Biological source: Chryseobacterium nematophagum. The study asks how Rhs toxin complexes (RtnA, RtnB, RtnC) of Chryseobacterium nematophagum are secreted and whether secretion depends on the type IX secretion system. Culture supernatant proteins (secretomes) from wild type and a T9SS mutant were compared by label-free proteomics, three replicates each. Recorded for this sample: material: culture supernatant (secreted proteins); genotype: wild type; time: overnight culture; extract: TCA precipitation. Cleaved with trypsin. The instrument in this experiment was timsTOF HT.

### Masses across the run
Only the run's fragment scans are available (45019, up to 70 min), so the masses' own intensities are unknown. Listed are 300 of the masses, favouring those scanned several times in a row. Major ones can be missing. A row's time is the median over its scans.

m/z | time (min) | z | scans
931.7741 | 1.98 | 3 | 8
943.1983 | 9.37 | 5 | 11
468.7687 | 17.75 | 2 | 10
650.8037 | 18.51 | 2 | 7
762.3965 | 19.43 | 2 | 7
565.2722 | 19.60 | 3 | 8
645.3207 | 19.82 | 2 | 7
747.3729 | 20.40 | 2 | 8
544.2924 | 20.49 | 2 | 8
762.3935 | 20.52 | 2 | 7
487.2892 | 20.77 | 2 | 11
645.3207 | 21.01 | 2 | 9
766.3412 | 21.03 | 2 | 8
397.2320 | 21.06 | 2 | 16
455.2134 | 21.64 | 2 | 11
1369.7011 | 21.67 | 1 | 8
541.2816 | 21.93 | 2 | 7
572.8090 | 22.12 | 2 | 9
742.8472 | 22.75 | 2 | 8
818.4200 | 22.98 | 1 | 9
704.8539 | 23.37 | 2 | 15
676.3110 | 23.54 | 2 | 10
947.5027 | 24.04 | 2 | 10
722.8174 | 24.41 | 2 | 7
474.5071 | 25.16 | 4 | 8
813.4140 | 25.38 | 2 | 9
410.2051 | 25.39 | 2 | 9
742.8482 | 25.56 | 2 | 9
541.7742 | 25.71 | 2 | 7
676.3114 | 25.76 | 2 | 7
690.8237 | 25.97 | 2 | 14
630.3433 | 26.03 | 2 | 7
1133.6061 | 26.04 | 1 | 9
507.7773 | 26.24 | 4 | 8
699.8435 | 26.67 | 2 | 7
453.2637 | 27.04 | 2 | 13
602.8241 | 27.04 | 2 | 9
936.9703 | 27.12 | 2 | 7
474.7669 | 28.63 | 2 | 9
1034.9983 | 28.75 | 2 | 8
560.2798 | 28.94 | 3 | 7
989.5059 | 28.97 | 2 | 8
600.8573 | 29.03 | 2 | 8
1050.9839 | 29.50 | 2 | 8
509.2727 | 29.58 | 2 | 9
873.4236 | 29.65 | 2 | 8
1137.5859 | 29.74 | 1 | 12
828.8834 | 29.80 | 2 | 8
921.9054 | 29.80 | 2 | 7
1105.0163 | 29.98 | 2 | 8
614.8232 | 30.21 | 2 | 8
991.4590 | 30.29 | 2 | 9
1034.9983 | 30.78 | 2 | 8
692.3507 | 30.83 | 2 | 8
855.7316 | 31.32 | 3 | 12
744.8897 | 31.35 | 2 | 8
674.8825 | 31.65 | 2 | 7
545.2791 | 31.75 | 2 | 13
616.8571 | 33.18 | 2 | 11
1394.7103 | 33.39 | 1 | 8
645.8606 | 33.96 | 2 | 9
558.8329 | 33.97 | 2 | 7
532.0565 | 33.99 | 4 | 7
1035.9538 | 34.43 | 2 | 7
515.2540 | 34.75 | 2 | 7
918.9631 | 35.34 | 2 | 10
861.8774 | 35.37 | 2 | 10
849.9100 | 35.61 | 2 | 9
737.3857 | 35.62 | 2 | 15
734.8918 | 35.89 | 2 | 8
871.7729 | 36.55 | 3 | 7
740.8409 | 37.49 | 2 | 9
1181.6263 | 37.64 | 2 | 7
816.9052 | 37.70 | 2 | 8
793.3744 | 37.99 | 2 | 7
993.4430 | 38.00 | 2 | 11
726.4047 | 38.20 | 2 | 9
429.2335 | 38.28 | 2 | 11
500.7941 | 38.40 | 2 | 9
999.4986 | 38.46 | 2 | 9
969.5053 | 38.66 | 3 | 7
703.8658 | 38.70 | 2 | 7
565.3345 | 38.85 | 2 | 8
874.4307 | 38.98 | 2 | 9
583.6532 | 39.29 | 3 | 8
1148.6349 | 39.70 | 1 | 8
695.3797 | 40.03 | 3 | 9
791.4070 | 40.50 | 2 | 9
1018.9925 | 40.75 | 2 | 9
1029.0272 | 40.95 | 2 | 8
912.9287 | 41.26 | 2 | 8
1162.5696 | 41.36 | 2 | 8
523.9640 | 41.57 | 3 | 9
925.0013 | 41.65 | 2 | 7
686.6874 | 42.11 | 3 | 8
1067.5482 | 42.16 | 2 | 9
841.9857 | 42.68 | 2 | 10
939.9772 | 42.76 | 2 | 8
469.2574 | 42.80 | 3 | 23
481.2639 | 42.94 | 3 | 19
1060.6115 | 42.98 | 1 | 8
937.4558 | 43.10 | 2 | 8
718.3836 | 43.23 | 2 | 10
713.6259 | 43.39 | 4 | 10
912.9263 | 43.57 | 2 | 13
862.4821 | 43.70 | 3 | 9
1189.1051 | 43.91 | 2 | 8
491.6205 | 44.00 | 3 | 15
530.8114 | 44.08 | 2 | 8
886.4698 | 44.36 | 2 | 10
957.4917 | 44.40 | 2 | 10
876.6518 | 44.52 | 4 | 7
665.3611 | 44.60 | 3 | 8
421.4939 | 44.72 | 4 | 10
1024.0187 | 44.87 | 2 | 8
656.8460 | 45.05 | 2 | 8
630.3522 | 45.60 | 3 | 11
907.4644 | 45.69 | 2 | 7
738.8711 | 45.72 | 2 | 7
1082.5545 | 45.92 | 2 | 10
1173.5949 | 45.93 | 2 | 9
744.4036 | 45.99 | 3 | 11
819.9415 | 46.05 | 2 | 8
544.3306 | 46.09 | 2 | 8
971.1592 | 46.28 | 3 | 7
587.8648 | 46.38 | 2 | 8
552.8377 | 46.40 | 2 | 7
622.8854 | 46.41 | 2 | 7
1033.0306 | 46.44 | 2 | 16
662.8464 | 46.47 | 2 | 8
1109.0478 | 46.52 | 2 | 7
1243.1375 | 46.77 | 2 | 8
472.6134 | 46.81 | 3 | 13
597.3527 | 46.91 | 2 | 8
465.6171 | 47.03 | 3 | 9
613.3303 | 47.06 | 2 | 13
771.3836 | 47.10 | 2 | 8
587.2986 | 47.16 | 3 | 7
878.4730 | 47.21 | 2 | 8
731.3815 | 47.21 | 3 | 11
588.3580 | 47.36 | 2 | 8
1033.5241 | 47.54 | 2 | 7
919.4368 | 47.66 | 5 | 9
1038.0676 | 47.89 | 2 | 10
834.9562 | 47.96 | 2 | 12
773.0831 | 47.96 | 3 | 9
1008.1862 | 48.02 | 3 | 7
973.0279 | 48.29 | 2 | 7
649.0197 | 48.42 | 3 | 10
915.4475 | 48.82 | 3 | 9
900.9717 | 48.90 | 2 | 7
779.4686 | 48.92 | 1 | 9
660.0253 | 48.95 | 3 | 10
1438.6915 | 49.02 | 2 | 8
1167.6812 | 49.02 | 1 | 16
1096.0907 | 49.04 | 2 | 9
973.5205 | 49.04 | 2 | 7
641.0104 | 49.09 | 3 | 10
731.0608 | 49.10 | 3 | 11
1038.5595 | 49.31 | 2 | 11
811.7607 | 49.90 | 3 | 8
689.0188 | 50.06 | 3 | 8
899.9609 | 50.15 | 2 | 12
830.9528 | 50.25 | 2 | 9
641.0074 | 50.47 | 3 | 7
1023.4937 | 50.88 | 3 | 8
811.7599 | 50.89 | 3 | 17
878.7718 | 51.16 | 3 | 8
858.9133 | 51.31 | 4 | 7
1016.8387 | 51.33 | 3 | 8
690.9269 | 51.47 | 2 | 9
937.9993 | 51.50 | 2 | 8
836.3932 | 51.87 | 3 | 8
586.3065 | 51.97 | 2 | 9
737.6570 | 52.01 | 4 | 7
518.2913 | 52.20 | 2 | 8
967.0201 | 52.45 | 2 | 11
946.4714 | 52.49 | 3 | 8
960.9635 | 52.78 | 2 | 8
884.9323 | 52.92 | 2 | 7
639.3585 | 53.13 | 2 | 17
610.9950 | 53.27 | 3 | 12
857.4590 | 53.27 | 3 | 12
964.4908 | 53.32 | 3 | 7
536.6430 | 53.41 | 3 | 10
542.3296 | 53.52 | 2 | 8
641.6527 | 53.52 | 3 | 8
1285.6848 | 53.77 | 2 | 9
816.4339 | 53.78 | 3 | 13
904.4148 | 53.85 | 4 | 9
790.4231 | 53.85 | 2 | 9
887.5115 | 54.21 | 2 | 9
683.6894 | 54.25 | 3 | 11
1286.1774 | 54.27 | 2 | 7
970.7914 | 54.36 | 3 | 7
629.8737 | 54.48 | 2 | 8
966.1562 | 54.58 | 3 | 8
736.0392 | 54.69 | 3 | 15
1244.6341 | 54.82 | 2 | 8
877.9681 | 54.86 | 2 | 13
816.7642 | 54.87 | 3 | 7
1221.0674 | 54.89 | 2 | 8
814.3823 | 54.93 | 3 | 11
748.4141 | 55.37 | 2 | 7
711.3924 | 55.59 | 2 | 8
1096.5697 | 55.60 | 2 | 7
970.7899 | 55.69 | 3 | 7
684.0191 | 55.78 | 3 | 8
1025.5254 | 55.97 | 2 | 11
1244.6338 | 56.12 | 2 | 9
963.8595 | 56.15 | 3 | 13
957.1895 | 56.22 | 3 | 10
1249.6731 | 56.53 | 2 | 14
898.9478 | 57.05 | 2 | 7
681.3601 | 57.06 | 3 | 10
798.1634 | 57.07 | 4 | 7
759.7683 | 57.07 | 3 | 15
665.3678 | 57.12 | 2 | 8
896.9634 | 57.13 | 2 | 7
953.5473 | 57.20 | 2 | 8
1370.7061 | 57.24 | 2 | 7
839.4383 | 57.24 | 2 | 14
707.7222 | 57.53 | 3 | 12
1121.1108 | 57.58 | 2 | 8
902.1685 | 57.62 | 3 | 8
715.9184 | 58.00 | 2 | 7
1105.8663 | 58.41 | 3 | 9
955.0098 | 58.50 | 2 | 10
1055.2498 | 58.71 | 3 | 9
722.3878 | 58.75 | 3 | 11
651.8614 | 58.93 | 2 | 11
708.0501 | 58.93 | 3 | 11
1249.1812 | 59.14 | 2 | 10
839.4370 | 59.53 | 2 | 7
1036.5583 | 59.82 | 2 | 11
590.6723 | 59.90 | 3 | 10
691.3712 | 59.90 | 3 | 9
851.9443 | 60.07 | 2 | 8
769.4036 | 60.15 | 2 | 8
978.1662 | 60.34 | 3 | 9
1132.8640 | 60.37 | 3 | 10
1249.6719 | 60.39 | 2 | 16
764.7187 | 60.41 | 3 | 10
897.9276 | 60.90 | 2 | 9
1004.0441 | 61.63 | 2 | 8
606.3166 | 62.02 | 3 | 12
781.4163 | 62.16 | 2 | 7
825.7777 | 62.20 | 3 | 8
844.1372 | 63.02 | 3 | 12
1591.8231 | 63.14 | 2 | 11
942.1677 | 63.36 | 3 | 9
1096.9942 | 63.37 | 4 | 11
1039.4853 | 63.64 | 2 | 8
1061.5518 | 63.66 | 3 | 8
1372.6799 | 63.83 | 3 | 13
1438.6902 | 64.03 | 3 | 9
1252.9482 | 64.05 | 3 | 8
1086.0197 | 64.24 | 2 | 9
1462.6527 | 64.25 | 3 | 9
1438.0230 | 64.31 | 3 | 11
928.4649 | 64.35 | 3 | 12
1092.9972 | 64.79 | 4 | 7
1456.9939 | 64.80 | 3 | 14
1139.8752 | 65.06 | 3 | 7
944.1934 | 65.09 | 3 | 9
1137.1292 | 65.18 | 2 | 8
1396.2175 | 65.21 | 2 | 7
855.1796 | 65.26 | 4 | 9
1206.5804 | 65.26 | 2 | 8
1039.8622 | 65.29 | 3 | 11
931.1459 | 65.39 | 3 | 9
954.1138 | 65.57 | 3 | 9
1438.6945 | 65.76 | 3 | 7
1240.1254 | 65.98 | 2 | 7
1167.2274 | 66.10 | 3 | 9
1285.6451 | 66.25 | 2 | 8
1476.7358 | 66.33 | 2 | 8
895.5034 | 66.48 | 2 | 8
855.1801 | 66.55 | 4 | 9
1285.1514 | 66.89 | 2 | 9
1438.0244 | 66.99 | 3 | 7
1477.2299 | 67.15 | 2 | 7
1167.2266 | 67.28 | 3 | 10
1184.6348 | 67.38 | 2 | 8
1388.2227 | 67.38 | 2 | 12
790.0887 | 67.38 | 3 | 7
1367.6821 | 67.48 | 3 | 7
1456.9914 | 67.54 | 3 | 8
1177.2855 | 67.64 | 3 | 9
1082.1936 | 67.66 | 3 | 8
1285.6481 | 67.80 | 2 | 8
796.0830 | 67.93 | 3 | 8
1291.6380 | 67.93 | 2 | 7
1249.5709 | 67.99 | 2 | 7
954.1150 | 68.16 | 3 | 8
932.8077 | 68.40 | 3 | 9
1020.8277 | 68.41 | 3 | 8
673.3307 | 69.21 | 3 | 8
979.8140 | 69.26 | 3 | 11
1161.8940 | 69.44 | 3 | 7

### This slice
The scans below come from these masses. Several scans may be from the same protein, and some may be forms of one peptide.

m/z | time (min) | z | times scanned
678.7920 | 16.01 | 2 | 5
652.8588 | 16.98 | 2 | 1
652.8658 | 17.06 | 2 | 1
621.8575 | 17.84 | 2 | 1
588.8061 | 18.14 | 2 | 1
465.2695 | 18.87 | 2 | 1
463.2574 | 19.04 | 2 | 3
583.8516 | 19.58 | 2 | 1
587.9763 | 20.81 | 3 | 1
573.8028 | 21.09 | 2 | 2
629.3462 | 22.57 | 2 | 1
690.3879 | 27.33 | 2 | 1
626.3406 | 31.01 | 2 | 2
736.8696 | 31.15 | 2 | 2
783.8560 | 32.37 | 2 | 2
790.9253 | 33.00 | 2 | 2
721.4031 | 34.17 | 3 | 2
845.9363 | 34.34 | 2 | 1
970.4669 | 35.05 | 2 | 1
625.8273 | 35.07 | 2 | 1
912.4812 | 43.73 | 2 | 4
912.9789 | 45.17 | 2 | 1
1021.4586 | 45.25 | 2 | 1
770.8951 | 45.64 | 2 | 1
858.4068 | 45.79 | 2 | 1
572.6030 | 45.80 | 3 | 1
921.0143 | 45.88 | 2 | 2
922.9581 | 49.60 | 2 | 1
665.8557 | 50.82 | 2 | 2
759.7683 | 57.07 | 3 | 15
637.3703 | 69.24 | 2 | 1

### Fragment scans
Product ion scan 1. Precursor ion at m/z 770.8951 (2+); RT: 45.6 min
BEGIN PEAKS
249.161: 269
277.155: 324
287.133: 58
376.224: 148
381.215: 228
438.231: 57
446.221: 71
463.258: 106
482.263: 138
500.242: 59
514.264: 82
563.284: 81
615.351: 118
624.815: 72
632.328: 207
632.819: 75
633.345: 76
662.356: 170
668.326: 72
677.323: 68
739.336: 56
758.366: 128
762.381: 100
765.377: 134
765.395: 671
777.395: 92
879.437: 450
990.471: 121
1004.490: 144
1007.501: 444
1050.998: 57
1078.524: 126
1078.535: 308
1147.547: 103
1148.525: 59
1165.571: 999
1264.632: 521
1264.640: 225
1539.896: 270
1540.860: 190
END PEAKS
Peak identities:
m/z 249.161: a(2)
m/z 277.155: b(2)
m/z 376.224: b(3)
m/z 381.215: y(3)
m/z 463.258: b(4)
m/z 482.263: y(4)
m/z 632.819: y(11)++
m/z 662.356: b(6)
m/z 762.381: precursor-NH3++
m/z 765.395: y(6)
m/z 879.437: y(7)
m/z 990.471: y(8)-NH3
m/z 1007.501: y(8)
m/z 1078.535: y(9)
m/z 1147.547: y(10)-H2O
m/z 1148.525: y(10)-NH3
m/z 1165.571: y(10)
m/z 1264.632: y(11)
ID: LYVSAQNPWTSFK (0.99)
Protein: SusC/RagA family TonB-linked outer membrane protein (D1632_13015, A0A3M7L928)

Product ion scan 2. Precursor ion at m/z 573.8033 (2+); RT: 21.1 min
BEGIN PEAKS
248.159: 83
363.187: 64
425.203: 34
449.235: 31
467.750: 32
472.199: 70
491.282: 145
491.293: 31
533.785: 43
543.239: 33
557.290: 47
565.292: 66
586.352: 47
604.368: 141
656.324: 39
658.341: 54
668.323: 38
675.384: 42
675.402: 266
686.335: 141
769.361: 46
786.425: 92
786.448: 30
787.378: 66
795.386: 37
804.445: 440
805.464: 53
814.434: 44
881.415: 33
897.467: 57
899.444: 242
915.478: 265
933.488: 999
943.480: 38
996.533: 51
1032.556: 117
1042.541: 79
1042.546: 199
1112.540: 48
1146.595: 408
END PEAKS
Peak identities:
m/z 248.159: y(2)
m/z 363.187: y(3)
m/z 472.199: b(4)
m/z 491.282: y(4)
m/z 543.239: b(5)
m/z 565.292: precursor-NH3++
m/z 586.352: y(5)-H2O
m/z 604.368: y(5)
m/z 656.324: b(6)
m/z 675.402: y(6)
m/z 804.445: y(7)
m/z 899.444: b(8)
m/z 915.478: y(8)-H2O
m/z 933.488: y(8)
m/z 1032.556: y(9)
m/z 1146.595: precursor
ID: NVEEAIKDTK (0.99)
Protein: Chaperone protein HtpG (htpG, A0A3M7L7I2)

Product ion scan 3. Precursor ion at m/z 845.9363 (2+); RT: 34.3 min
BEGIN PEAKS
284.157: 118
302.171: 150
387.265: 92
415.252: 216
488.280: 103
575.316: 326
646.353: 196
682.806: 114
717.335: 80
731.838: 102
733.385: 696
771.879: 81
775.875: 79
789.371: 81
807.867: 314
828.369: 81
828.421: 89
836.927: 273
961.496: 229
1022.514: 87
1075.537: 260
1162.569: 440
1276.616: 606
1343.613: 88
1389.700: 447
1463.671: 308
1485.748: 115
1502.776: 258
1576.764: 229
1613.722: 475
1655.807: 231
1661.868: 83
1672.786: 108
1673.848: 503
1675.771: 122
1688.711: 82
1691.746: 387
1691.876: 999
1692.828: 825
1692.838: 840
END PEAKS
Peak identities:
m/z 284.157: b(3)-H2O
m/z 302.171: b(3)
m/z 415.252: b(4)
m/z 488.280: y(5)
m/z 575.316: y(6)
m/z 646.353: y(7)
m/z 733.385: y(8)
m/z 828.369: b(8)-NH3
m/z 836.927: precursor-H2O++
m/z 961.496: y(10)
m/z 1075.537: y(11)
m/z 1162.569: y(12)
m/z 1276.616: y(13)
m/z 1389.700: y(14)
m/z 1485.748: y(15)-NH3
m/z 1502.776: y(15)
ID: TSIINSNDISASGNLGK (0.99)
Protein: SusC/RagA family TonB-linked outer membrane protein (D1632_13015, A0A3M7L928)

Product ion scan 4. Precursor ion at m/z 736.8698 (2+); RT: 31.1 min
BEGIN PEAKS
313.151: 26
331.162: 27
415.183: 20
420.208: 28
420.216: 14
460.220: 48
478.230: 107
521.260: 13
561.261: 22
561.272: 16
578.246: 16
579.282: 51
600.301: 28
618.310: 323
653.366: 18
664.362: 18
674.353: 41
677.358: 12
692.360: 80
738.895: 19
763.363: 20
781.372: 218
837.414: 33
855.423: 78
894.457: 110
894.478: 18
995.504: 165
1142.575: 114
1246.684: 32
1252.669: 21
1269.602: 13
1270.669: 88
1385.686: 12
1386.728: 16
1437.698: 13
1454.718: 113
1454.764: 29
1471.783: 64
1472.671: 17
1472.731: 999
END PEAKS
Peak identities:
m/z 313.151: b(3)-H2O
m/z 331.162: b(3)
m/z 415.183: internal-PTTD
m/z 420.208: y(4)
m/z 460.220: b(4)-H2O
m/z 478.230: b(4)
m/z 521.260: y(5)
m/z 561.272: b(5)-H2O
m/z 579.282: b(5)
m/z 600.301: y(6)-H2O
m/z 618.310: y(6)
m/z 674.353: b(6)-H2O
m/z 692.360: b(6)
m/z 763.363: y(7)-H2O
m/z 781.372: y(7)
m/z 837.414: b(7)-H2O
m/z 855.423: b(7)
m/z 894.457: y(8)
m/z 995.504: y(9)
m/z 1142.575: y(10)
m/z 1252.669: y(11)-H2O
m/z 1269.602: b(11)
m/z 1270.669: y(11)
m/z 1385.686: y(12)
m/z 1472.731: precursor
ID: SDKFTLYPTTDGK (0.99)
Protein: Chaperone protein HtpG (htpG, A0A3M7L7I2)

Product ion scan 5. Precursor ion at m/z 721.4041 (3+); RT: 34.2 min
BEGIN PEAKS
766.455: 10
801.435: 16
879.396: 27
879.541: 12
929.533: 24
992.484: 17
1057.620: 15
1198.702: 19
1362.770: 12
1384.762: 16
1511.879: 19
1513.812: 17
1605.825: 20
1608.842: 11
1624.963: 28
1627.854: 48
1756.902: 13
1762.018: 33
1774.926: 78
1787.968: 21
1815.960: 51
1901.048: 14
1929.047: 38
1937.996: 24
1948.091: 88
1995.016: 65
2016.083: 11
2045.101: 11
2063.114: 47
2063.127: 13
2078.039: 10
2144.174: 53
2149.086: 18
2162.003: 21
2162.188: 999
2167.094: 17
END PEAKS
Peak identities:
m/z 801.435: y(7)
m/z 879.396: b(8)
m/z 929.533: y(8)
m/z 992.484: b(9)
m/z 1057.620: y(9)
m/z 1511.879: y(13)
m/z 1605.825: b(14)
m/z 1624.963: y(14)
m/z 1762.018: y(15)
m/z 1787.968: a(16)
m/z 1815.960: b(16)
m/z 1901.048: a(17)
m/z 1929.047: b(17)
m/z 1948.091: y(17)
m/z 2016.083: b(18)
m/z 2045.101: y(18)-H2O
m/z 2063.114: y(18)
m/z 2162.188: precursor
ID: VDADHINNLIKKDEPIISK (0.99)
Protein: Chaperone protein HtpG (htpG, A0A3M7L7I2)

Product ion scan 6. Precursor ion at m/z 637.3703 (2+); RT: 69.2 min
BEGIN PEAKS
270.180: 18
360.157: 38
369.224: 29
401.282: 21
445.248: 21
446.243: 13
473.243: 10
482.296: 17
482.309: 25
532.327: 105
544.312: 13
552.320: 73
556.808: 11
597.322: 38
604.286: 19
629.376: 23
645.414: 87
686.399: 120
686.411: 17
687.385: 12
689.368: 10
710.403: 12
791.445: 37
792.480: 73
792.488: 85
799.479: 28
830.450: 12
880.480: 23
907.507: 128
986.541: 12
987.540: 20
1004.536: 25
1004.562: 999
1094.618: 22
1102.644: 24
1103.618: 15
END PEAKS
Peak identities:
m/z 270.180: b(3)
m/z 360.157: internal-PDF
m/z 401.282: y(3)
m/z 445.248: y(7)-H2O++
m/z 473.243: internal-PDFL
m/z 532.327: y(4)
m/z 552.320: y(9)++
m/z 645.414: y(5)
m/z 792.480: y(6)
m/z 907.507: y(7)
m/z 986.541: b(9)
m/z 987.540: y(8)-NH3
m/z 1004.562: y(8)
m/z 1103.618: y(9)
ID: GIVPDFLMLLR (0.99)
Protein: Chaperone protein HtpG (htpG, A0A3M7L7I2)

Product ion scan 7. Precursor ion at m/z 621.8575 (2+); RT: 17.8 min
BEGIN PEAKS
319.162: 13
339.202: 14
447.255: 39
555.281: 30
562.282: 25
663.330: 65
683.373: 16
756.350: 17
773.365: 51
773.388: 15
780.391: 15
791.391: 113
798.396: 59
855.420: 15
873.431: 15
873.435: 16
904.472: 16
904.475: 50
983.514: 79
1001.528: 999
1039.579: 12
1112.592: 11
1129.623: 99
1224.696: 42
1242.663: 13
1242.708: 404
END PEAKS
Peak identities:
m/z 319.162: y(3)
m/z 339.202: internal-PLQ
m/z 447.255: y(4)
m/z 555.281: internal-PLQTD
m/z 562.282: y(5)
m/z 663.330: y(6)
m/z 683.373: internal-PLQTDK
m/z 791.391: y(7)
m/z 904.472: y(8)
m/z 983.514: y(9)-H2O
m/z 1001.528: y(9)
m/z 1039.579: b(9)
m/z 1112.592: y(10)-NH3
m/z 1129.623: y(10)
m/z 1242.708: precursor
ID: LKPLQTDKDGK (0.99)
Protein: Chaperone protein HtpG (htpG, A0A3M7L7I2)

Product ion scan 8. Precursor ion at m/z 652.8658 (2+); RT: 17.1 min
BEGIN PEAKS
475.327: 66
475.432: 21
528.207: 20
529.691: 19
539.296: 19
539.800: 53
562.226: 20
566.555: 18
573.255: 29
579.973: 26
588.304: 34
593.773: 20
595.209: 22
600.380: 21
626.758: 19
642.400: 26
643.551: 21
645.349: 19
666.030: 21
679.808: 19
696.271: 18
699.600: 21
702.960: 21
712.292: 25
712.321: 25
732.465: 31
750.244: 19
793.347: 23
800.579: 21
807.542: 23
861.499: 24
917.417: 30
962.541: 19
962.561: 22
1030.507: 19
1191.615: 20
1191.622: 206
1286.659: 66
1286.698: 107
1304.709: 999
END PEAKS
Peak identities:
m/z 475.327: y(4)
m/z 539.296: y(9)++
m/z 573.255: b(5)
m/z 732.465: y(6)
m/z 861.499: y(7)
m/z 917.417: b(8)
m/z 962.561: y(8)
m/z 1030.507: b(9)
m/z 1191.622: y(10)
m/z 1304.709: precursor
ID: LNDTEKESLKK (0.90)
Protein: Chaperone protein HtpG (htpG, A0A3M7L7I2)

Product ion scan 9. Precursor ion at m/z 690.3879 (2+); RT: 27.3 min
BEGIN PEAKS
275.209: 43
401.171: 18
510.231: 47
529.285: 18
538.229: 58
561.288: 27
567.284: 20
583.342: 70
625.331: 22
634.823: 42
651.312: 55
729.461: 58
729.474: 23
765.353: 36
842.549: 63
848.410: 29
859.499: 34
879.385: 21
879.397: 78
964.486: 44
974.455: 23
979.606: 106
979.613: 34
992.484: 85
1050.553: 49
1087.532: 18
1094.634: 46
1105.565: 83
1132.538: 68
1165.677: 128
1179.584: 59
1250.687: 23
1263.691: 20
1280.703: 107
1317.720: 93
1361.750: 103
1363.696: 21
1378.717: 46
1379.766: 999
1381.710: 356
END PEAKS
Against scan 5, this peptide measures about 782.43 Da lighter. Recurring here: that scan's b(8) and b(9). Shifted by that mass: scan 5's y(13) to 729.461 (y(6) here), y(14) to 842.549 (y(7) here), y(15) to 979.606 (y(8) here), y(17) to 1165.677 (y(10) here), y(18) to 1280.703 (y(11) here).
Peak identities:
m/z 275.209: y(2)
m/z 401.171: b(4)
m/z 510.231: a(5)
m/z 538.229: b(5)
m/z 583.342: y(10)++
m/z 651.312: b(6)
m/z 729.461: y(6)
m/z 765.353: b(7)
m/z 842.549: y(7)
m/z 879.397: b(8)
m/z 964.486: a(9)
m/z 979.606: y(8)
m/z 992.484: b(9)
m/z 1094.634: y(9)
m/z 1105.565: b(10)
m/z 1165.677: y(10)
m/z 1280.703: y(11)
m/z 1379.766: precursor
ID: VDADHINNLIKK (0.99)
Protein: Chaperone protein HtpG (htpG, A0A3M7L7I2)

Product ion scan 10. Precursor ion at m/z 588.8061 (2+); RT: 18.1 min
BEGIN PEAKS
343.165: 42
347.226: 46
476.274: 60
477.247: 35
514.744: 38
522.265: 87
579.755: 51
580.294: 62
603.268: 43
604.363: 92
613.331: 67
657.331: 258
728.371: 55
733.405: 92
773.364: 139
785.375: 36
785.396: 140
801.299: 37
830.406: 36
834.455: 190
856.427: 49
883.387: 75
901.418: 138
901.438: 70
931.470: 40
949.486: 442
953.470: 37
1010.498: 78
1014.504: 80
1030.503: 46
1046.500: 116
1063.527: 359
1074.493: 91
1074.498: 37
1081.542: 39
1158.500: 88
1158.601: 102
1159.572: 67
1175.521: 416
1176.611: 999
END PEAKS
Peak identities:
m/z 343.165: b(3)
m/z 347.226: y(3)
m/z 476.274: y(4)
m/z 580.294: precursor-NH3++
m/z 604.363: y(5)
m/z 733.405: y(6)
m/z 830.406: b(7)
m/z 834.455: y(7)
m/z 931.470: y(8)-H2O
m/z 949.486: y(8)
m/z 1030.503: b(9)
m/z 1046.500: y(9)-NH3
m/z 1063.527: y(9)
m/z 1176.611: precursor
ID: LNDTEKESLK (0.99)
Protein: Chaperone protein HtpG (htpG, A0A3M7L7I2)

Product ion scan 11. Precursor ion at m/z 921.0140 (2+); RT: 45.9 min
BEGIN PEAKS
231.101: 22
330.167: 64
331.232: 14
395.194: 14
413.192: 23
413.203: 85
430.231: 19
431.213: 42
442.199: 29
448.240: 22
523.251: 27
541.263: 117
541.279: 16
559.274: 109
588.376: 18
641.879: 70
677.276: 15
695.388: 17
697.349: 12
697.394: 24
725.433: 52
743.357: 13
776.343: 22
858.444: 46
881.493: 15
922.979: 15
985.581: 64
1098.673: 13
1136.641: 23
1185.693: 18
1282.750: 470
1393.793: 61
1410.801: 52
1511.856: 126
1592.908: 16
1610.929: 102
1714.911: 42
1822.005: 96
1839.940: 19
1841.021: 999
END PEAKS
Peak identities:
m/z 231.101: b(2)
m/z 330.167: b(3)
m/z 331.232: y(3)
m/z 413.203: b(4)-H2O
m/z 431.213: b(4)
m/z 541.263: b(5)-H2O
m/z 559.274: b(5)
m/z 588.376: y(6)
m/z 641.879: y(12)++
m/z 695.388: internal-PSIFIH
m/z 697.394: y(13)-NH3++
m/z 725.433: y(7)
m/z 743.357: b(7)
m/z 985.581: y(9)
m/z 1098.673: y(10)
m/z 1185.693: y(11)
m/z 1282.750: y(12)
m/z 1393.793: y(13)-NH3
m/z 1410.801: y(13)
m/z 1511.856: y(14)
m/z 1592.908: y(15)-H2O
m/z 1610.929: y(15)
m/z 1841.021: precursor
ID: TEVTQPSIFIHSVAALK (0.99)
Protein: Malonyl CoA-acyl carrier protein transacylase (fabD, A0A3M7TD08)

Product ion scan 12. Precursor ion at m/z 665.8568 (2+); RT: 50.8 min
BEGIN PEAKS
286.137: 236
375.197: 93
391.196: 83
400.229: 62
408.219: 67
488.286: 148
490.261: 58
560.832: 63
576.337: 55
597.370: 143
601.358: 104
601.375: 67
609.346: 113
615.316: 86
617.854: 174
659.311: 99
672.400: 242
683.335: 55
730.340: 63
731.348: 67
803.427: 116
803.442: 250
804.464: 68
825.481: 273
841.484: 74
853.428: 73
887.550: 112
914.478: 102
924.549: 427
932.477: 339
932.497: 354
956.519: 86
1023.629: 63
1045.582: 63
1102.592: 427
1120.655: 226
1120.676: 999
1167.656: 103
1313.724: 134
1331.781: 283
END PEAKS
Peak identities:
m/z 286.137: b(3)
m/z 375.197: y(3)
m/z 488.286: y(4)
m/z 601.375: y(5)
m/z 659.311: b(6)
m/z 672.400: y(6)
m/z 730.340: b(7)
m/z 803.442: y(7)
m/z 914.478: y(8)-H2O
m/z 932.477: y(8)
m/z 956.519: b(9)
m/z 1045.582: y(9)
m/z 1102.592: y(10)
ID: DLGLEMALLNNK (0.99)
Protein: SusC/RagA family TonB-linked outer membrane protein (D1632_13015, A0A3M7L928)

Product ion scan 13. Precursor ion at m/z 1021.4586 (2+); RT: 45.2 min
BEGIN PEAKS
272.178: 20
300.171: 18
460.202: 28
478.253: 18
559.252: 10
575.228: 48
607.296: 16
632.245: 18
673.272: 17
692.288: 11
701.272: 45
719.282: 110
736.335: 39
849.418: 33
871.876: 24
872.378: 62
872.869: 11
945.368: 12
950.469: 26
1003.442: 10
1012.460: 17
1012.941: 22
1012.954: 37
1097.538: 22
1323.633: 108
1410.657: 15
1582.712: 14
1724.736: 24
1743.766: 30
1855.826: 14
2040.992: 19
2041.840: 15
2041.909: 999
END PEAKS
Peak identities:
m/z 272.178: a(2)
m/z 300.171: b(2)
m/z 460.202: b(3)
m/z 478.253: y(4)
m/z 575.228: b(4)
m/z 607.296: y(5)
m/z 632.245: b(5)
m/z 701.272: b(6)-H2O
m/z 719.282: b(6)
m/z 736.335: y(6)
m/z 849.418: y(7)
m/z 871.876: y(15)++
m/z 945.368: b(8)
m/z 950.469: y(8)
m/z 1012.460: precursor-H2O++
m/z 1012.941: precursor-NH3++
m/z 1012.954: precursor-H2O++ 13C
m/z 1097.538: y(9)
m/z 1323.633: y(11)
m/z 1410.657: y(12)
m/z 1582.712: y(14)
m/z 1724.736: y(15)-H2O
m/z 1855.826: y(16)
m/z 2041.909: precursor
ID: WIC[Carbamidomethyl]DGSPEFTLEETTEK (0.99)
Protein: Chaperone protein HtpG (htpG, A0A3M7L7I2)

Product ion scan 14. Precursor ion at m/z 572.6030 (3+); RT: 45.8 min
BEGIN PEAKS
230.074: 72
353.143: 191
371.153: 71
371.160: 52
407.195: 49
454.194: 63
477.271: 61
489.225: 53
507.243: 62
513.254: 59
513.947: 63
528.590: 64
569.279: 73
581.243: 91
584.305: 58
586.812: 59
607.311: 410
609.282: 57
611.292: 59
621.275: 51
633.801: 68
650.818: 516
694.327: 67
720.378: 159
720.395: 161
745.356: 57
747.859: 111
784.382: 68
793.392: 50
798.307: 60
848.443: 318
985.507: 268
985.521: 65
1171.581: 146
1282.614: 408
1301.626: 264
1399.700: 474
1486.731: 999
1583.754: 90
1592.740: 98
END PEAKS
Peak identities:
m/z 230.074: b(2)
m/z 581.243: internal-EWHQ
m/z 607.311: y(5)
m/z 650.818: y(10)++
m/z 720.395: y(6)
m/z 848.443: y(7)
m/z 985.507: y(8)
m/z 1171.581: y(9)
m/z 1282.614: y(10)-H2O
m/z 1399.700: y(11)
m/z 1486.731: y(12)
m/z 1583.754: y(13)-NH3
ID: DNSVEWHQIMMAVR (0.99)
Protein: NifU family protein (D1631_16100, A0A3M7L5M2)

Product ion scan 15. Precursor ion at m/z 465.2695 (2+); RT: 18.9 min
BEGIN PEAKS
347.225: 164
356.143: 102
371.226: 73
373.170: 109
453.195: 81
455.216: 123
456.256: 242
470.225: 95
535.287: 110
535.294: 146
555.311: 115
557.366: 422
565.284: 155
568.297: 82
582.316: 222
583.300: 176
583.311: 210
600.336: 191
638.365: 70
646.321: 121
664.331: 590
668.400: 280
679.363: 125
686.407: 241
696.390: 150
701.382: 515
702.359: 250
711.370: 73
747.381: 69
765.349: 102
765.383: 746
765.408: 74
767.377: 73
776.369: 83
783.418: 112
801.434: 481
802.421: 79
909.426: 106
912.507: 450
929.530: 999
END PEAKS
Relative to scan 5, this peptide measures about 1232.67 Da lighter. Recurring here: scan 5's y(7). Shifted by that mass: scan 5's b(17) to 696.390 (b(6) here), b(18) to 783.418 (b(7) here).
Peak identities:
m/z 347.225: y(3)
m/z 356.143: b(3)-NH3
m/z 373.170: b(3)
m/z 453.195: b(4)-NH3
m/z 455.216: internal-DEPI
m/z 456.256: precursor-H2O++
m/z 470.225: b(4)
m/z 555.311: a(5)
m/z 557.366: y(5)
m/z 583.311: b(5)
m/z 668.400: y(6)-H2O
m/z 679.363: b(6)-NH3
m/z 686.407: y(6)
m/z 696.390: b(6)
m/z 765.408: b(7)-H2O
m/z 783.418: b(7)
m/z 801.434: y(7)
m/z 929.530: precursor
ID: KDEPIISK (0.99)
Protein: Chaperone protein HtpG (htpG, A0A3M7L7I2)

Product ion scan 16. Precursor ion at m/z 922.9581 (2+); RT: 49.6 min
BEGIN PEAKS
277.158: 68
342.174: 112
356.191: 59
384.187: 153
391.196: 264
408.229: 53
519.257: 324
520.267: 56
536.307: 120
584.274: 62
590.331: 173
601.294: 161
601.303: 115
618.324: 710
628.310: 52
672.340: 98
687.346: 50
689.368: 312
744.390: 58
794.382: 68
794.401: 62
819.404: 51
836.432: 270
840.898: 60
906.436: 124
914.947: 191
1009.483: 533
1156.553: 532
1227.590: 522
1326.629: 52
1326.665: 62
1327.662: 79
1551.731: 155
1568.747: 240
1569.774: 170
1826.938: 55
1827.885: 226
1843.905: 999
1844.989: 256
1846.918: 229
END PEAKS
Peak identities:
m/z 277.158: b(2)
m/z 356.191: internal-INQ
m/z 391.196: b(3)
m/z 519.257: b(4)
m/z 536.307: y(4)
m/z 590.331: a(5)
m/z 601.294: b(5)-NH3
m/z 618.324: b(5)
m/z 672.340: b(6)-NH3
m/z 689.368: b(6)
m/z 794.401: y(6)
m/z 819.404: b(7)-NH3
m/z 836.432: b(7)
m/z 906.436: b(8)-NH3
m/z 1009.483: y(9)
m/z 1156.553: y(10)
m/z 1227.590: y(11)
m/z 1326.665: y(12)
m/z 1327.662: y(12) 13C
m/z 1551.731: b(14)-H2O
m/z 1568.747: y(14)
m/z 1569.774: b(14)
ID: YINQVAFSGAEEFLEK (0.99)
Protein: Chaperone protein HtpG (htpG, A0A3M7L7I2)

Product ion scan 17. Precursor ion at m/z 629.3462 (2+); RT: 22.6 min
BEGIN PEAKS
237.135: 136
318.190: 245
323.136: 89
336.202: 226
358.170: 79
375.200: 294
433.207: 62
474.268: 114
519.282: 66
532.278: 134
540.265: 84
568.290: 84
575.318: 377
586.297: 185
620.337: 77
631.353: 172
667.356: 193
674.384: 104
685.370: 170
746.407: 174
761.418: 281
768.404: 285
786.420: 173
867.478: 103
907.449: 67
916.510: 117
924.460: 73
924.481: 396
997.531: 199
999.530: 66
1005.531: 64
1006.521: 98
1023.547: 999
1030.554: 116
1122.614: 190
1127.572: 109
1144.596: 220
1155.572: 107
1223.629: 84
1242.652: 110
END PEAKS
Peak identities:
m/z 519.282: y(4)
m/z 620.337: precursor-H2O++
m/z 746.407: y(6)
m/z 916.510: y(8)
m/z 1030.554: y(9)
m/z 1127.572: y(10)-NH3
m/z 1144.596: y(10)
ID: LNNGLNIEKDK (0.90)
Protein: Chaperone protein HtpG (htpG, A0A3M7L7I2)
Likely also present: HVVYSVTVNNK (2+, m/z 630.34): b(2) 237.135, b(3) 336.202, y(3) 375.200, y(4) 474.268, y(5) 575.318, b(5) 586.297, y(6) 674.384, b(6) 685.370, y(7) 761.418, b(7) 786.420, y(8) 924.481, b(9) 999.530, y(9) 1023.547, y(10) 1122.614

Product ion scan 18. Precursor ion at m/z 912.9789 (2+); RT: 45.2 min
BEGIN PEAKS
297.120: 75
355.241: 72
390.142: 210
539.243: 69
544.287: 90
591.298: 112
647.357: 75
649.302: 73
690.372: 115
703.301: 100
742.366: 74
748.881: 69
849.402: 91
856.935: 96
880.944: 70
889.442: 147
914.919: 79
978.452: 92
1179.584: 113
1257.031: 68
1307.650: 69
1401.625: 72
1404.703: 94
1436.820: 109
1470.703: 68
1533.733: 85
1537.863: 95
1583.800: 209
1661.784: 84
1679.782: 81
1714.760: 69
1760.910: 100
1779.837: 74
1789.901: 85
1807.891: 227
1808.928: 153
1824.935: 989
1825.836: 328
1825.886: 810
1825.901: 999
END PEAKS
Peak identities:
m/z 355.241: b(3)
m/z 591.298: y(5)
m/z 690.372: y(6)
m/z 889.442: b(7)
m/z 1179.584: y(10)
m/z 1307.650: y(11)
m/z 1470.703: y(12)
m/z 1583.800: y(13)
m/z 1661.784: b(14)-NH3
m/z 1824.935: precursor
ID: IQLYQNQ[Deamidated]VFVTDEVK (0.60) or IQLYQN[Deamidated]QVFVTDEVK (0.25) or none of these (0.15)
Protein: Chaperone protein HtpG (htpG, A0A3M7L7I2)

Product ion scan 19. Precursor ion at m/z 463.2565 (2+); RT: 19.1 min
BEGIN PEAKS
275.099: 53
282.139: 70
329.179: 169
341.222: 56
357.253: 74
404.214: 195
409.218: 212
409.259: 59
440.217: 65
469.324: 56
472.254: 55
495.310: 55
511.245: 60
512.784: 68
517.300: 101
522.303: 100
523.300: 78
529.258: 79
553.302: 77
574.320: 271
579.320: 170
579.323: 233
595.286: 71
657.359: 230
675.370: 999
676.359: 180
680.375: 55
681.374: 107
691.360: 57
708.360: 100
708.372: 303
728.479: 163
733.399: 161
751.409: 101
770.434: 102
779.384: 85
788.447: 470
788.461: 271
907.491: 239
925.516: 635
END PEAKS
Peak identities:
m/z 329.179: y(3)-H2O
m/z 404.214: y(4)
m/z 409.218: b(4)
m/z 517.300: y(5)
m/z 522.303: b(5)
m/z 574.320: y(6)
m/z 579.323: b(6)
m/z 657.359: y(7)-H2O
m/z 675.370: y(7)
m/z 680.375: a(7)
m/z 708.372: b(7)
m/z 770.434: y(8)-H2O
m/z 788.447: y(8)
m/z 925.516: precursor
ID: HLTGIGEAK (0.99)
Protein: Chaperone protein HtpG (htpG, A0A3M7L7I2)

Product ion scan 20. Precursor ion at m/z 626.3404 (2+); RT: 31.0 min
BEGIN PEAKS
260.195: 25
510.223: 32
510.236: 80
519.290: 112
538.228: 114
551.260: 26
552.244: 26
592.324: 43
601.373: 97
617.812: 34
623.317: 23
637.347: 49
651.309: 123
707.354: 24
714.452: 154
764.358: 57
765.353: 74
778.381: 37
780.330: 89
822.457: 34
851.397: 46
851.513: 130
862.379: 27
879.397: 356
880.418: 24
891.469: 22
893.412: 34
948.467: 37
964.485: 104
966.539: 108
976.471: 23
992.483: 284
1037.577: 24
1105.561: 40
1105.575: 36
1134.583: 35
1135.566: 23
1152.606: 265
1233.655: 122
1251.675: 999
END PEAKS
Against scan 9, this peptide measures about 128.09 Da lighter. The peaks in common include scan 9's b(5), b(6), b(7), b(8), b(9) and b(10). Shifted by that mass: scan 9's y(6) to 601.373 (y(5) here), y(7) to 714.452 (y(6) here), y(8) to 851.513 (y(7) here), y(9) to 966.539 (y(8) here), y(10) to 1037.577 (y(9) here).
Peak identities:
m/z 260.195: y(2)
m/z 510.236: a(5)
m/z 519.290: y(9)++
m/z 538.228: b(5)
m/z 601.373: y(5)
m/z 623.317: a(6)
m/z 651.309: b(6)
m/z 714.452: y(6)
m/z 765.353: b(7)
m/z 851.397: a(8)
m/z 851.513: y(7)
m/z 862.379: b(8)-NH3
m/z 879.397: b(8)
m/z 964.485: a(9)
m/z 966.539: y(8)
m/z 992.483: b(9)
m/z 1037.577: y(9)
m/z 1105.561: b(10)
m/z 1134.583: y(10)-H2O
m/z 1135.566: y(10)-NH3
m/z 1152.606: y(10)
m/z 1251.675: precursor
ID: VDADHINNLIK (0.99)
Protein: Chaperone protein HtpG (htpG, A0A3M7L7I2)

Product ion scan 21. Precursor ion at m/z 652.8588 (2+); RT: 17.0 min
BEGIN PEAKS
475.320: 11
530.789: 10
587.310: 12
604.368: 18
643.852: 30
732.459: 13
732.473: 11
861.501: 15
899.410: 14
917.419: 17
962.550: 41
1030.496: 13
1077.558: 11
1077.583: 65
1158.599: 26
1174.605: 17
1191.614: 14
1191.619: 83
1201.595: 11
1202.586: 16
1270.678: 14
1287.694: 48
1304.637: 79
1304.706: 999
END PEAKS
Same precursor as scan 8 and at about the same time. Shared peaks include scan 8's b(8), b(9), y(4), y(6), y(7), y(8) and y(10).
Peak identities:
m/z 475.320: y(4)
m/z 587.310: y(10)-H2O++
m/z 604.368: y(5)
m/z 643.852: precursor-H2O++
m/z 732.459: y(6)
m/z 861.501: y(7)
m/z 899.410: b(8)-H2O
m/z 917.419: b(8)
m/z 962.550: y(8)
m/z 1030.496: b(9)
m/z 1077.583: y(9)
m/z 1158.599: b(10)
m/z 1174.605: y(10)-NH3
m/z 1191.619: y(10)
m/z 1304.706: precursor
ID: LNDTEKESLKK (0.99)
Protein: Chaperone protein HtpG (htpG, A0A3M7L7I2)

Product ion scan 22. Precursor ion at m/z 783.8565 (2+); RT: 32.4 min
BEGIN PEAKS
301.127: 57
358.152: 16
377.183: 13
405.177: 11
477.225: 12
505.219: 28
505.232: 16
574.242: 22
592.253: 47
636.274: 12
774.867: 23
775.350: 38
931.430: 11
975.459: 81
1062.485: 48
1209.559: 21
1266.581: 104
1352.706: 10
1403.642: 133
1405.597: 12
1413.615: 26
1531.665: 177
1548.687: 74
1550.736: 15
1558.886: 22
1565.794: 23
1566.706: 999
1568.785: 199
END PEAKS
Peak identities:
m/z 301.127: b(2)
m/z 358.152: b(3)
m/z 477.225: a(4)
m/z 505.219: b(4)
m/z 505.232: y(4)
m/z 574.242: b(5)-H2O
m/z 592.253: b(5)
m/z 636.274: y(5)
m/z 775.350: precursor-NH3++
m/z 931.430: b(8)
m/z 975.459: y(8)
m/z 1062.485: b(9)
m/z 1209.559: y(10)
m/z 1266.581: y(11)
m/z 1403.642: y(12)
m/z 1566.706: precursor
ID: YHGFSPEIMNTDR (0.99)
Protein: SusC/RagA family TonB-linked outer membrane protein (D1632_13015, A0A3M7L928)

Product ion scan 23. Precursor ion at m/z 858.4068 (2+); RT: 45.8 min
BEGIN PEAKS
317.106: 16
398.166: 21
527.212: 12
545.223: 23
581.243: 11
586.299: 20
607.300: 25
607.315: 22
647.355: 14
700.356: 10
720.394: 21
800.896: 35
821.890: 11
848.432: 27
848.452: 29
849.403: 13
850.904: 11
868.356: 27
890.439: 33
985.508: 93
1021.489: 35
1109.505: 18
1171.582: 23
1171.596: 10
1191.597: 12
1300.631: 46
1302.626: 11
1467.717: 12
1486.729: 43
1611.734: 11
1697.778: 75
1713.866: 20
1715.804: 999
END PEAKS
Same neutral mass as scan 14, at another charge and at about the same time. Recurring here: that scan's y(5), y(6), y(7), y(8), y(9) and y(12).
Peak identities:
m/z 317.106: b(3)
m/z 398.166: b(4)-H2O
m/z 527.212: b(5)-H2O
m/z 545.223: b(5)
m/z 586.299: y(9)++
m/z 607.300: y(5)
m/z 700.356: y(11)++
m/z 720.394: y(6)
m/z 800.896: y(13)++
m/z 848.452: y(7)
m/z 849.403: precursor-H2O++
m/z 868.356: b(7)
m/z 985.508: y(8)
m/z 1109.505: b(9)
m/z 1171.582: y(9)
m/z 1300.631: y(10)
m/z 1486.729: y(12)
m/z 1715.804: precursor
ID: DNSVEWHQIMMAVR (0.99)
Protein: NifU family protein (D1631_16100, A0A3M7L5M2)

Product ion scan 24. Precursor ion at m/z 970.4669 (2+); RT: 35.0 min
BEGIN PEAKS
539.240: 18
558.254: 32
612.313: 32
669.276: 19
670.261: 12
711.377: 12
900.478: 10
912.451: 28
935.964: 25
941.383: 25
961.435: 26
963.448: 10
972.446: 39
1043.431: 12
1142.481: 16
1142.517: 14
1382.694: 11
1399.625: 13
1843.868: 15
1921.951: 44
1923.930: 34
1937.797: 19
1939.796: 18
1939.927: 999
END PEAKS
Peak identities:
m/z 558.254: b(5)
m/z 612.313: y(5)
m/z 711.377: y(6)
m/z 912.451: y(8)
m/z 1142.517: b(10)
m/z 1382.694: y(12)
m/z 1939.927: precursor
ID: EKNAN[Deamidated]GNWLNSVPNPER (0.75) or EKN[Deamidated]ANGNWLNSVPNPER (0.15) or none of these (0.10)
Protein: Extracellular endo-alpha-(1->5)-L-arabinanase C-terminal domain-containing protein (D1632_10885, A0A3M7LEZ5)

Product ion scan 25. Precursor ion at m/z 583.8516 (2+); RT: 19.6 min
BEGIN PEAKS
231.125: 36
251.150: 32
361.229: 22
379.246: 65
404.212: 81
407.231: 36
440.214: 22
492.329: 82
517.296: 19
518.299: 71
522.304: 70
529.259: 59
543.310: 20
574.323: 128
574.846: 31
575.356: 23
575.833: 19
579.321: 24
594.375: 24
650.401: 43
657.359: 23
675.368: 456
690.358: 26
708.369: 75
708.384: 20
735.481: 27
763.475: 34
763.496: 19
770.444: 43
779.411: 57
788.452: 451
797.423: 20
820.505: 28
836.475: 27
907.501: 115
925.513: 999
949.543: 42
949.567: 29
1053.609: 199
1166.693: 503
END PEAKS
Compared with scan 19, this peptide measures about 241.19 Da heavier. The peaks in common include that scan's y(4), y(5), y(6), y(7) and y(8). Moved by the same mass: that scan's b(4) to 650.401 (b(6) here), b(6) to 820.505 (b(8) here), b(7) to 949.543 (b(9) here).
Peak identities:
m/z 251.150: internal-HL
m/z 379.246: b(3)
m/z 404.212: y(4)
m/z 492.329: b(4)
m/z 517.296: y(5)
m/z 518.299: y(10)-H2O++
m/z 574.323: y(6)
m/z 574.846: precursor-H2O++
m/z 650.401: b(6)
m/z 657.359: y(7)-H2O
m/z 675.368: y(7)
m/z 763.475: b(7)
m/z 770.444: y(8)-H2O
m/z 788.452: y(8)
m/z 820.505: b(8)
m/z 907.501: y(9)-H2O
m/z 925.513: y(9)
m/z 949.543: b(9)
m/z 1053.609: y(10)
m/z 1166.693: precursor
ID: LKHLTGIGEAK (0.99)
Protein: Chaperone protein HtpG (htpG, A0A3M7L7I2)

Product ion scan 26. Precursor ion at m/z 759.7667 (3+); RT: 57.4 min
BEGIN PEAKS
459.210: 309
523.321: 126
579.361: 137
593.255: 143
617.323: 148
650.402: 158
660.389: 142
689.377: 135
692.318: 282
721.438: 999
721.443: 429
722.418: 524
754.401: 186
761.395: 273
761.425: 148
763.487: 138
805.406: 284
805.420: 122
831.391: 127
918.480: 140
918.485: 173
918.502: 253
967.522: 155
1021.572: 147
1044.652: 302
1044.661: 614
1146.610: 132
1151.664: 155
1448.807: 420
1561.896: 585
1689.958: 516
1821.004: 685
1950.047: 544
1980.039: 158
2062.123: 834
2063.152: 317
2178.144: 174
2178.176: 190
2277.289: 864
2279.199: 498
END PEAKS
Peak identities:
m/z 593.255: b(5)
m/z 617.323: b(11)++
m/z 692.318: b(6)
m/z 721.438: y(6)
m/z 805.406: b(7)
m/z 918.485: b(8)
m/z 1044.652: y(9)
m/z 1146.610: b(10)
m/z 2277.289: precursor
ID: DKGYEVLLLDSPIIPHVIQK (0.90)
Protein: Chaperone protein HtpG (htpG, A0A3M7L7I2)

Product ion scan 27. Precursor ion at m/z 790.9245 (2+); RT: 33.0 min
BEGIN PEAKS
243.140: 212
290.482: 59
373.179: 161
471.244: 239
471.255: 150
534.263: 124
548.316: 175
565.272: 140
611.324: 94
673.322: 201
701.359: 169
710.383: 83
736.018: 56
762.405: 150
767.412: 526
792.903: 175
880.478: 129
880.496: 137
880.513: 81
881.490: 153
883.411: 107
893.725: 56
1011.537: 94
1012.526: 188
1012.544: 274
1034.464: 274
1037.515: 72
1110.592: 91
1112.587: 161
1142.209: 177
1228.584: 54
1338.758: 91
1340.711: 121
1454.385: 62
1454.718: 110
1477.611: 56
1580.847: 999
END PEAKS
Peak identities:
m/z 243.140: b(2)
m/z 471.244: b(4)
m/z 701.359: b(6)
m/z 710.383: y(6)
m/z 767.412: y(7)
m/z 880.496: y(8)
m/z 1011.537: y(9)
m/z 1110.592: y(10)
m/z 1580.847: precursor
ID: IEEVVMIGYGSQKK (0.90)
Protein: SusC/RagA family TonB-linked outer membrane protein (D1632_13015, A0A3M7L928)

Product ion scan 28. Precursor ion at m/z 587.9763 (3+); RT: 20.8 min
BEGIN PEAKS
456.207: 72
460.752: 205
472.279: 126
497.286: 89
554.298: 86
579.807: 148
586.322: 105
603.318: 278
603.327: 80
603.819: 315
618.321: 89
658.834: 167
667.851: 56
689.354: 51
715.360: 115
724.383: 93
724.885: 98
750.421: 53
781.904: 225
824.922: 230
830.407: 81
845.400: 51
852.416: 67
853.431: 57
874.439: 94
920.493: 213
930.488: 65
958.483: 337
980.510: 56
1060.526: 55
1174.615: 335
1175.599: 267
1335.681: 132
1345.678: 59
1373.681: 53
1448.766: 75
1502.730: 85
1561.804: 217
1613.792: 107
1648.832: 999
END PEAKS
Peak identities:
m/z 472.279: y(4)
m/z 579.807: b(10)-H2O++
m/z 586.322: y(5)
m/z 603.318: y(10)++
m/z 603.819: y(10)++ 13C
m/z 658.834: y(11)-H2O++
m/z 667.851: y(11)++
m/z 715.360: y(6)
m/z 724.383: y(12)++
m/z 724.885: y(12)++ 13C
m/z 824.922: y(14)++
m/z 852.416: y(7)
m/z 980.510: y(8)
m/z 1561.804: y(13)
m/z 1648.832: y(14)
ID: ISNLEPQKHENPVEK (0.99)
Protein: NifU family protein (D1631_16100, A0A3M7L5M2)

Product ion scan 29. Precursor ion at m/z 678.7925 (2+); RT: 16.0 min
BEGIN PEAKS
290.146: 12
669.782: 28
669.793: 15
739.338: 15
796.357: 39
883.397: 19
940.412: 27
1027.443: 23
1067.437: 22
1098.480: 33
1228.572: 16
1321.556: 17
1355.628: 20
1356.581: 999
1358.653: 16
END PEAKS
Peak identities:
m/z 290.146: y(2)
m/z 669.782: precursor-H2O++
m/z 1067.437: b(10)
m/z 1356.581: precursor
ID: RDGASQYSSDDR (0.60) or none of these (0.40)
Protein: SusC/RagA family TonB-linked outer membrane protein (D1632_13015, A0A3M7L928), if the peptide is right

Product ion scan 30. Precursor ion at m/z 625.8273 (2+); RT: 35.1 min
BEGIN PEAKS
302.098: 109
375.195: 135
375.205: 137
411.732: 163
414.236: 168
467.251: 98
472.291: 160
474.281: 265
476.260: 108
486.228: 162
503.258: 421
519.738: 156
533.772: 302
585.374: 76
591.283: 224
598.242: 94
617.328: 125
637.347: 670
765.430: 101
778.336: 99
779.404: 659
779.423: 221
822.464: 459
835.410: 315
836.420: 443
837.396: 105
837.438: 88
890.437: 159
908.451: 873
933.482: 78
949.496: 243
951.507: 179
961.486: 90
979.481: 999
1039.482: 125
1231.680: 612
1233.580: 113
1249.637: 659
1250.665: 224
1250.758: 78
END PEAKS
Peak identities:
m/z 375.195: y(4)
m/z 486.228: y(5)-NH3
m/z 503.258: y(5)
m/z 779.404: y(7)
m/z 890.437: y(8)-H2O
m/z 908.451: y(8)
m/z 961.486: y(9)-H2O
m/z 979.481: y(9)
ID: ASIAEYLQNGGK (0.90)
Protein: NifU family protein (D1631_16100, A0A3M7L5M2)

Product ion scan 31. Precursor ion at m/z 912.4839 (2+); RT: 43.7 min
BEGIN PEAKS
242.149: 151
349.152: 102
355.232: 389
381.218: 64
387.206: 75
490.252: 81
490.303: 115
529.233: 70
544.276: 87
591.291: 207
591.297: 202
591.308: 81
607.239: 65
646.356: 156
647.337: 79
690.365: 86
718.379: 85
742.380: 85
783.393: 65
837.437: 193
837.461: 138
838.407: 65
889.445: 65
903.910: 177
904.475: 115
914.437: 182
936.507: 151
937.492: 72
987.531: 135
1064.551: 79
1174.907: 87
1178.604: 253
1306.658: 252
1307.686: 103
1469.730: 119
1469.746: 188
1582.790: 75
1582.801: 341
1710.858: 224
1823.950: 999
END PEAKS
Peak identities:
m/z 242.149: b(2)
m/z 355.232: b(3)
m/z 490.252: y(4)
m/z 591.297: y(5)
m/z 646.356: b(5)
m/z 690.365: y(6)
m/z 742.380: b(6)-H2O
m/z 783.393: y(13)-NH3++
m/z 837.437: y(7)
m/z 936.507: y(8)
m/z 987.531: b(8)
m/z 1064.551: y(9)
m/z 1178.604: y(10)
m/z 1306.658: y(11)
m/z 1469.730: y(12)
m/z 1582.801: y(13)
m/z 1710.858: y(14)
m/z 1823.950: precursor
ID: IQLYQNQVFVTDEVK (0.99)
Protein: Chaperone protein HtpG (htpG, A0A3M7L7I2)

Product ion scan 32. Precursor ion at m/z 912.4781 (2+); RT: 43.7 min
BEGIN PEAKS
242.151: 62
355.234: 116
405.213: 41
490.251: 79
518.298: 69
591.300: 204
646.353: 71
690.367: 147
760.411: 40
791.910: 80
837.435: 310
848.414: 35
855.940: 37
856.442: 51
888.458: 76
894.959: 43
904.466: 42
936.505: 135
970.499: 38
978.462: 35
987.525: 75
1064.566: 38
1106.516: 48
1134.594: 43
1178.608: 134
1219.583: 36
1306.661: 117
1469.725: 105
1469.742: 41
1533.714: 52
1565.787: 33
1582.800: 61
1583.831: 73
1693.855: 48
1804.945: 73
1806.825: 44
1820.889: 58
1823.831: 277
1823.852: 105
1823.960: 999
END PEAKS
The same precursor as scan 31 and at about the same time. The peaks in common include that scan's y(6), y(7), y(8), y(9), y(10), y(11), y(12) and y(13).
Peak identities:
m/z 242.151: b(2)
m/z 355.234: b(3)
m/z 405.213: internal-QLY
m/z 490.251: y(4)
m/z 518.298: b(4)
m/z 591.300: y(5)
m/z 646.353: b(5)
m/z 690.367: y(6)
m/z 791.910: y(13)++
m/z 837.435: y(7)
m/z 855.940: y(14)++
m/z 856.442: y(14)++ 13C
m/z 888.458: b(7)
m/z 936.505: y(8)
m/z 970.499: b(8)-NH3
m/z 987.525: b(8)
m/z 1064.566: y(9)
m/z 1134.594: b(9)
m/z 1178.608: y(10)
m/z 1306.661: y(11)
m/z 1469.725: y(12)
m/z 1565.787: y(13)-NH3
m/z 1582.800: y(13)
m/z 1693.855: y(14)-NH3
m/z 1823.960: precursor
ID: IQLYQNQVFVTDEVK (0.99)
Protein: Chaperone protein HtpG (htpG, A0A3M7L7I2)

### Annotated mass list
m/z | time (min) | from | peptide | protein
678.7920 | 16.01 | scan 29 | RDGASQYSSDDR (uncertain) | SusC/RagA family TonB-linked outer membrane protein (A0A3M7L928), if the peptide is right
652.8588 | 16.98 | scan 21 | LNDTEKESLKK | htpG
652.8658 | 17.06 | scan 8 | LNDTEKESLKK | htpG
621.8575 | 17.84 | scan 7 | LKPLQTDKDGK | htpG
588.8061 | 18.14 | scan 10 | LNDTEKESLK | htpG
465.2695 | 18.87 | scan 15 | KDEPIISK | htpG
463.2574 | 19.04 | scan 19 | HLTGIGEAK | htpG
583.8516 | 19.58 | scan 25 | LKHLTGIGEAK | htpG
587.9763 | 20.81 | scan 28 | ISNLEPQKHENPVEK | NifU family protein (A0A3M7L5M2)
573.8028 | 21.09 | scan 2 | NVEEAIKDTK | htpG
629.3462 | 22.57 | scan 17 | LNNGLNIEKDK | htpG
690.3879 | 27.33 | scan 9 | VDADHINNLIKK | htpG
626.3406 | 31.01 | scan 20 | VDADHINNLIK | htpG
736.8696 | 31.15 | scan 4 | SDKFTLYPTTDGK | htpG
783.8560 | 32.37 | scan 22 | YHGFSPEIMNTDR | SusC/RagA family TonB-linked outer membrane protein (A0A3M7L928)
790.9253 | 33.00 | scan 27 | IEEVVMIGYGSQKK | SusC/RagA family TonB-linked outer membrane protein (A0A3M7L928)
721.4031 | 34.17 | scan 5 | VDADHINNLIKKDEPIISK | htpG
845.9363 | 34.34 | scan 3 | TSIINSNDISASGNLGK | SusC/RagA family TonB-linked outer membrane protein (A0A3M7L928)
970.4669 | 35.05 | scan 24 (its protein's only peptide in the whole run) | EKNAN[Deamidated]GNWLNSVPNPER (site uncertain) | Extracellular endo-alpha-(1->5)-L-arabinanase C-terminal domain-containing protein (A0A3M7LEZ5) (rests on one peptide)
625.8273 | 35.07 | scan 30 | ASIAEYLQNGGK | NifU family protein (A0A3M7L5M2)
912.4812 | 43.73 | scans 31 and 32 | IQLYQNQVFVTDEVK | htpG
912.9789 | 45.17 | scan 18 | IQLYQNQ[Deamidated]VFVTDEVK (site uncertain) | htpG
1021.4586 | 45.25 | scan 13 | WIC[Carbamidomethyl]DGSPEFTLEETTEK | htpG
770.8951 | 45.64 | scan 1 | LYVSAQNPWTSFK | SusC/RagA family TonB-linked outer membrane protein (A0A3M7L928)
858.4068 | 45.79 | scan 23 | DNSVEWHQIMMAVR | NifU family protein (A0A3M7L5M2)
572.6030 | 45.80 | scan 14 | DNSVEWHQIMMAVR | NifU family protein (A0A3M7L5M2)
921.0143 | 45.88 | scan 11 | TEVTQPSIFIHSVAALK | fabD
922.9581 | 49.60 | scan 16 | YINQVAFSGAEEFLEK | htpG
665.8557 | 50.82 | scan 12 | DLGLEMALLNNK | SusC/RagA family TonB-linked outer membrane protein (A0A3M7L928)
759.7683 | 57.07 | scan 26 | DKGYEVLLLDSPIIPHVIQK | htpG
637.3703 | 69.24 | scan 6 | GIVPDFLMLLR | htpG

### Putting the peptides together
- Scans 1, 3, 12, 22 and 27: 5 peptides of SusC/RagA family TonB-linked outer membrane protein (D1632_13015, A0A3M7L928). These scans cover residues 37-50, 229-245, 612-623 and 892-917 of its 941 residues. Scan 29 may belong here too.
- Scans 2, 4, 5, 6, 7, 8, 9, 10, 13, 15, 16, 17, 18, 19, 20, 21, 25, 26, 31 and 32: 17 peptides of Chaperone protein HtpG (htpG, A0A3M7L7I2). These scans cover residues 43-53, 89-104, 147-163, 289-325, 399-411, 422-432, 453-472 and 485-524 of its 630 residues.
- Scans 14, 23, 28 and 30: 3 peptides of NifU family protein (D1631_16100, A0A3M7L5M2). These scans cover residues 166-206 of its 292 residues.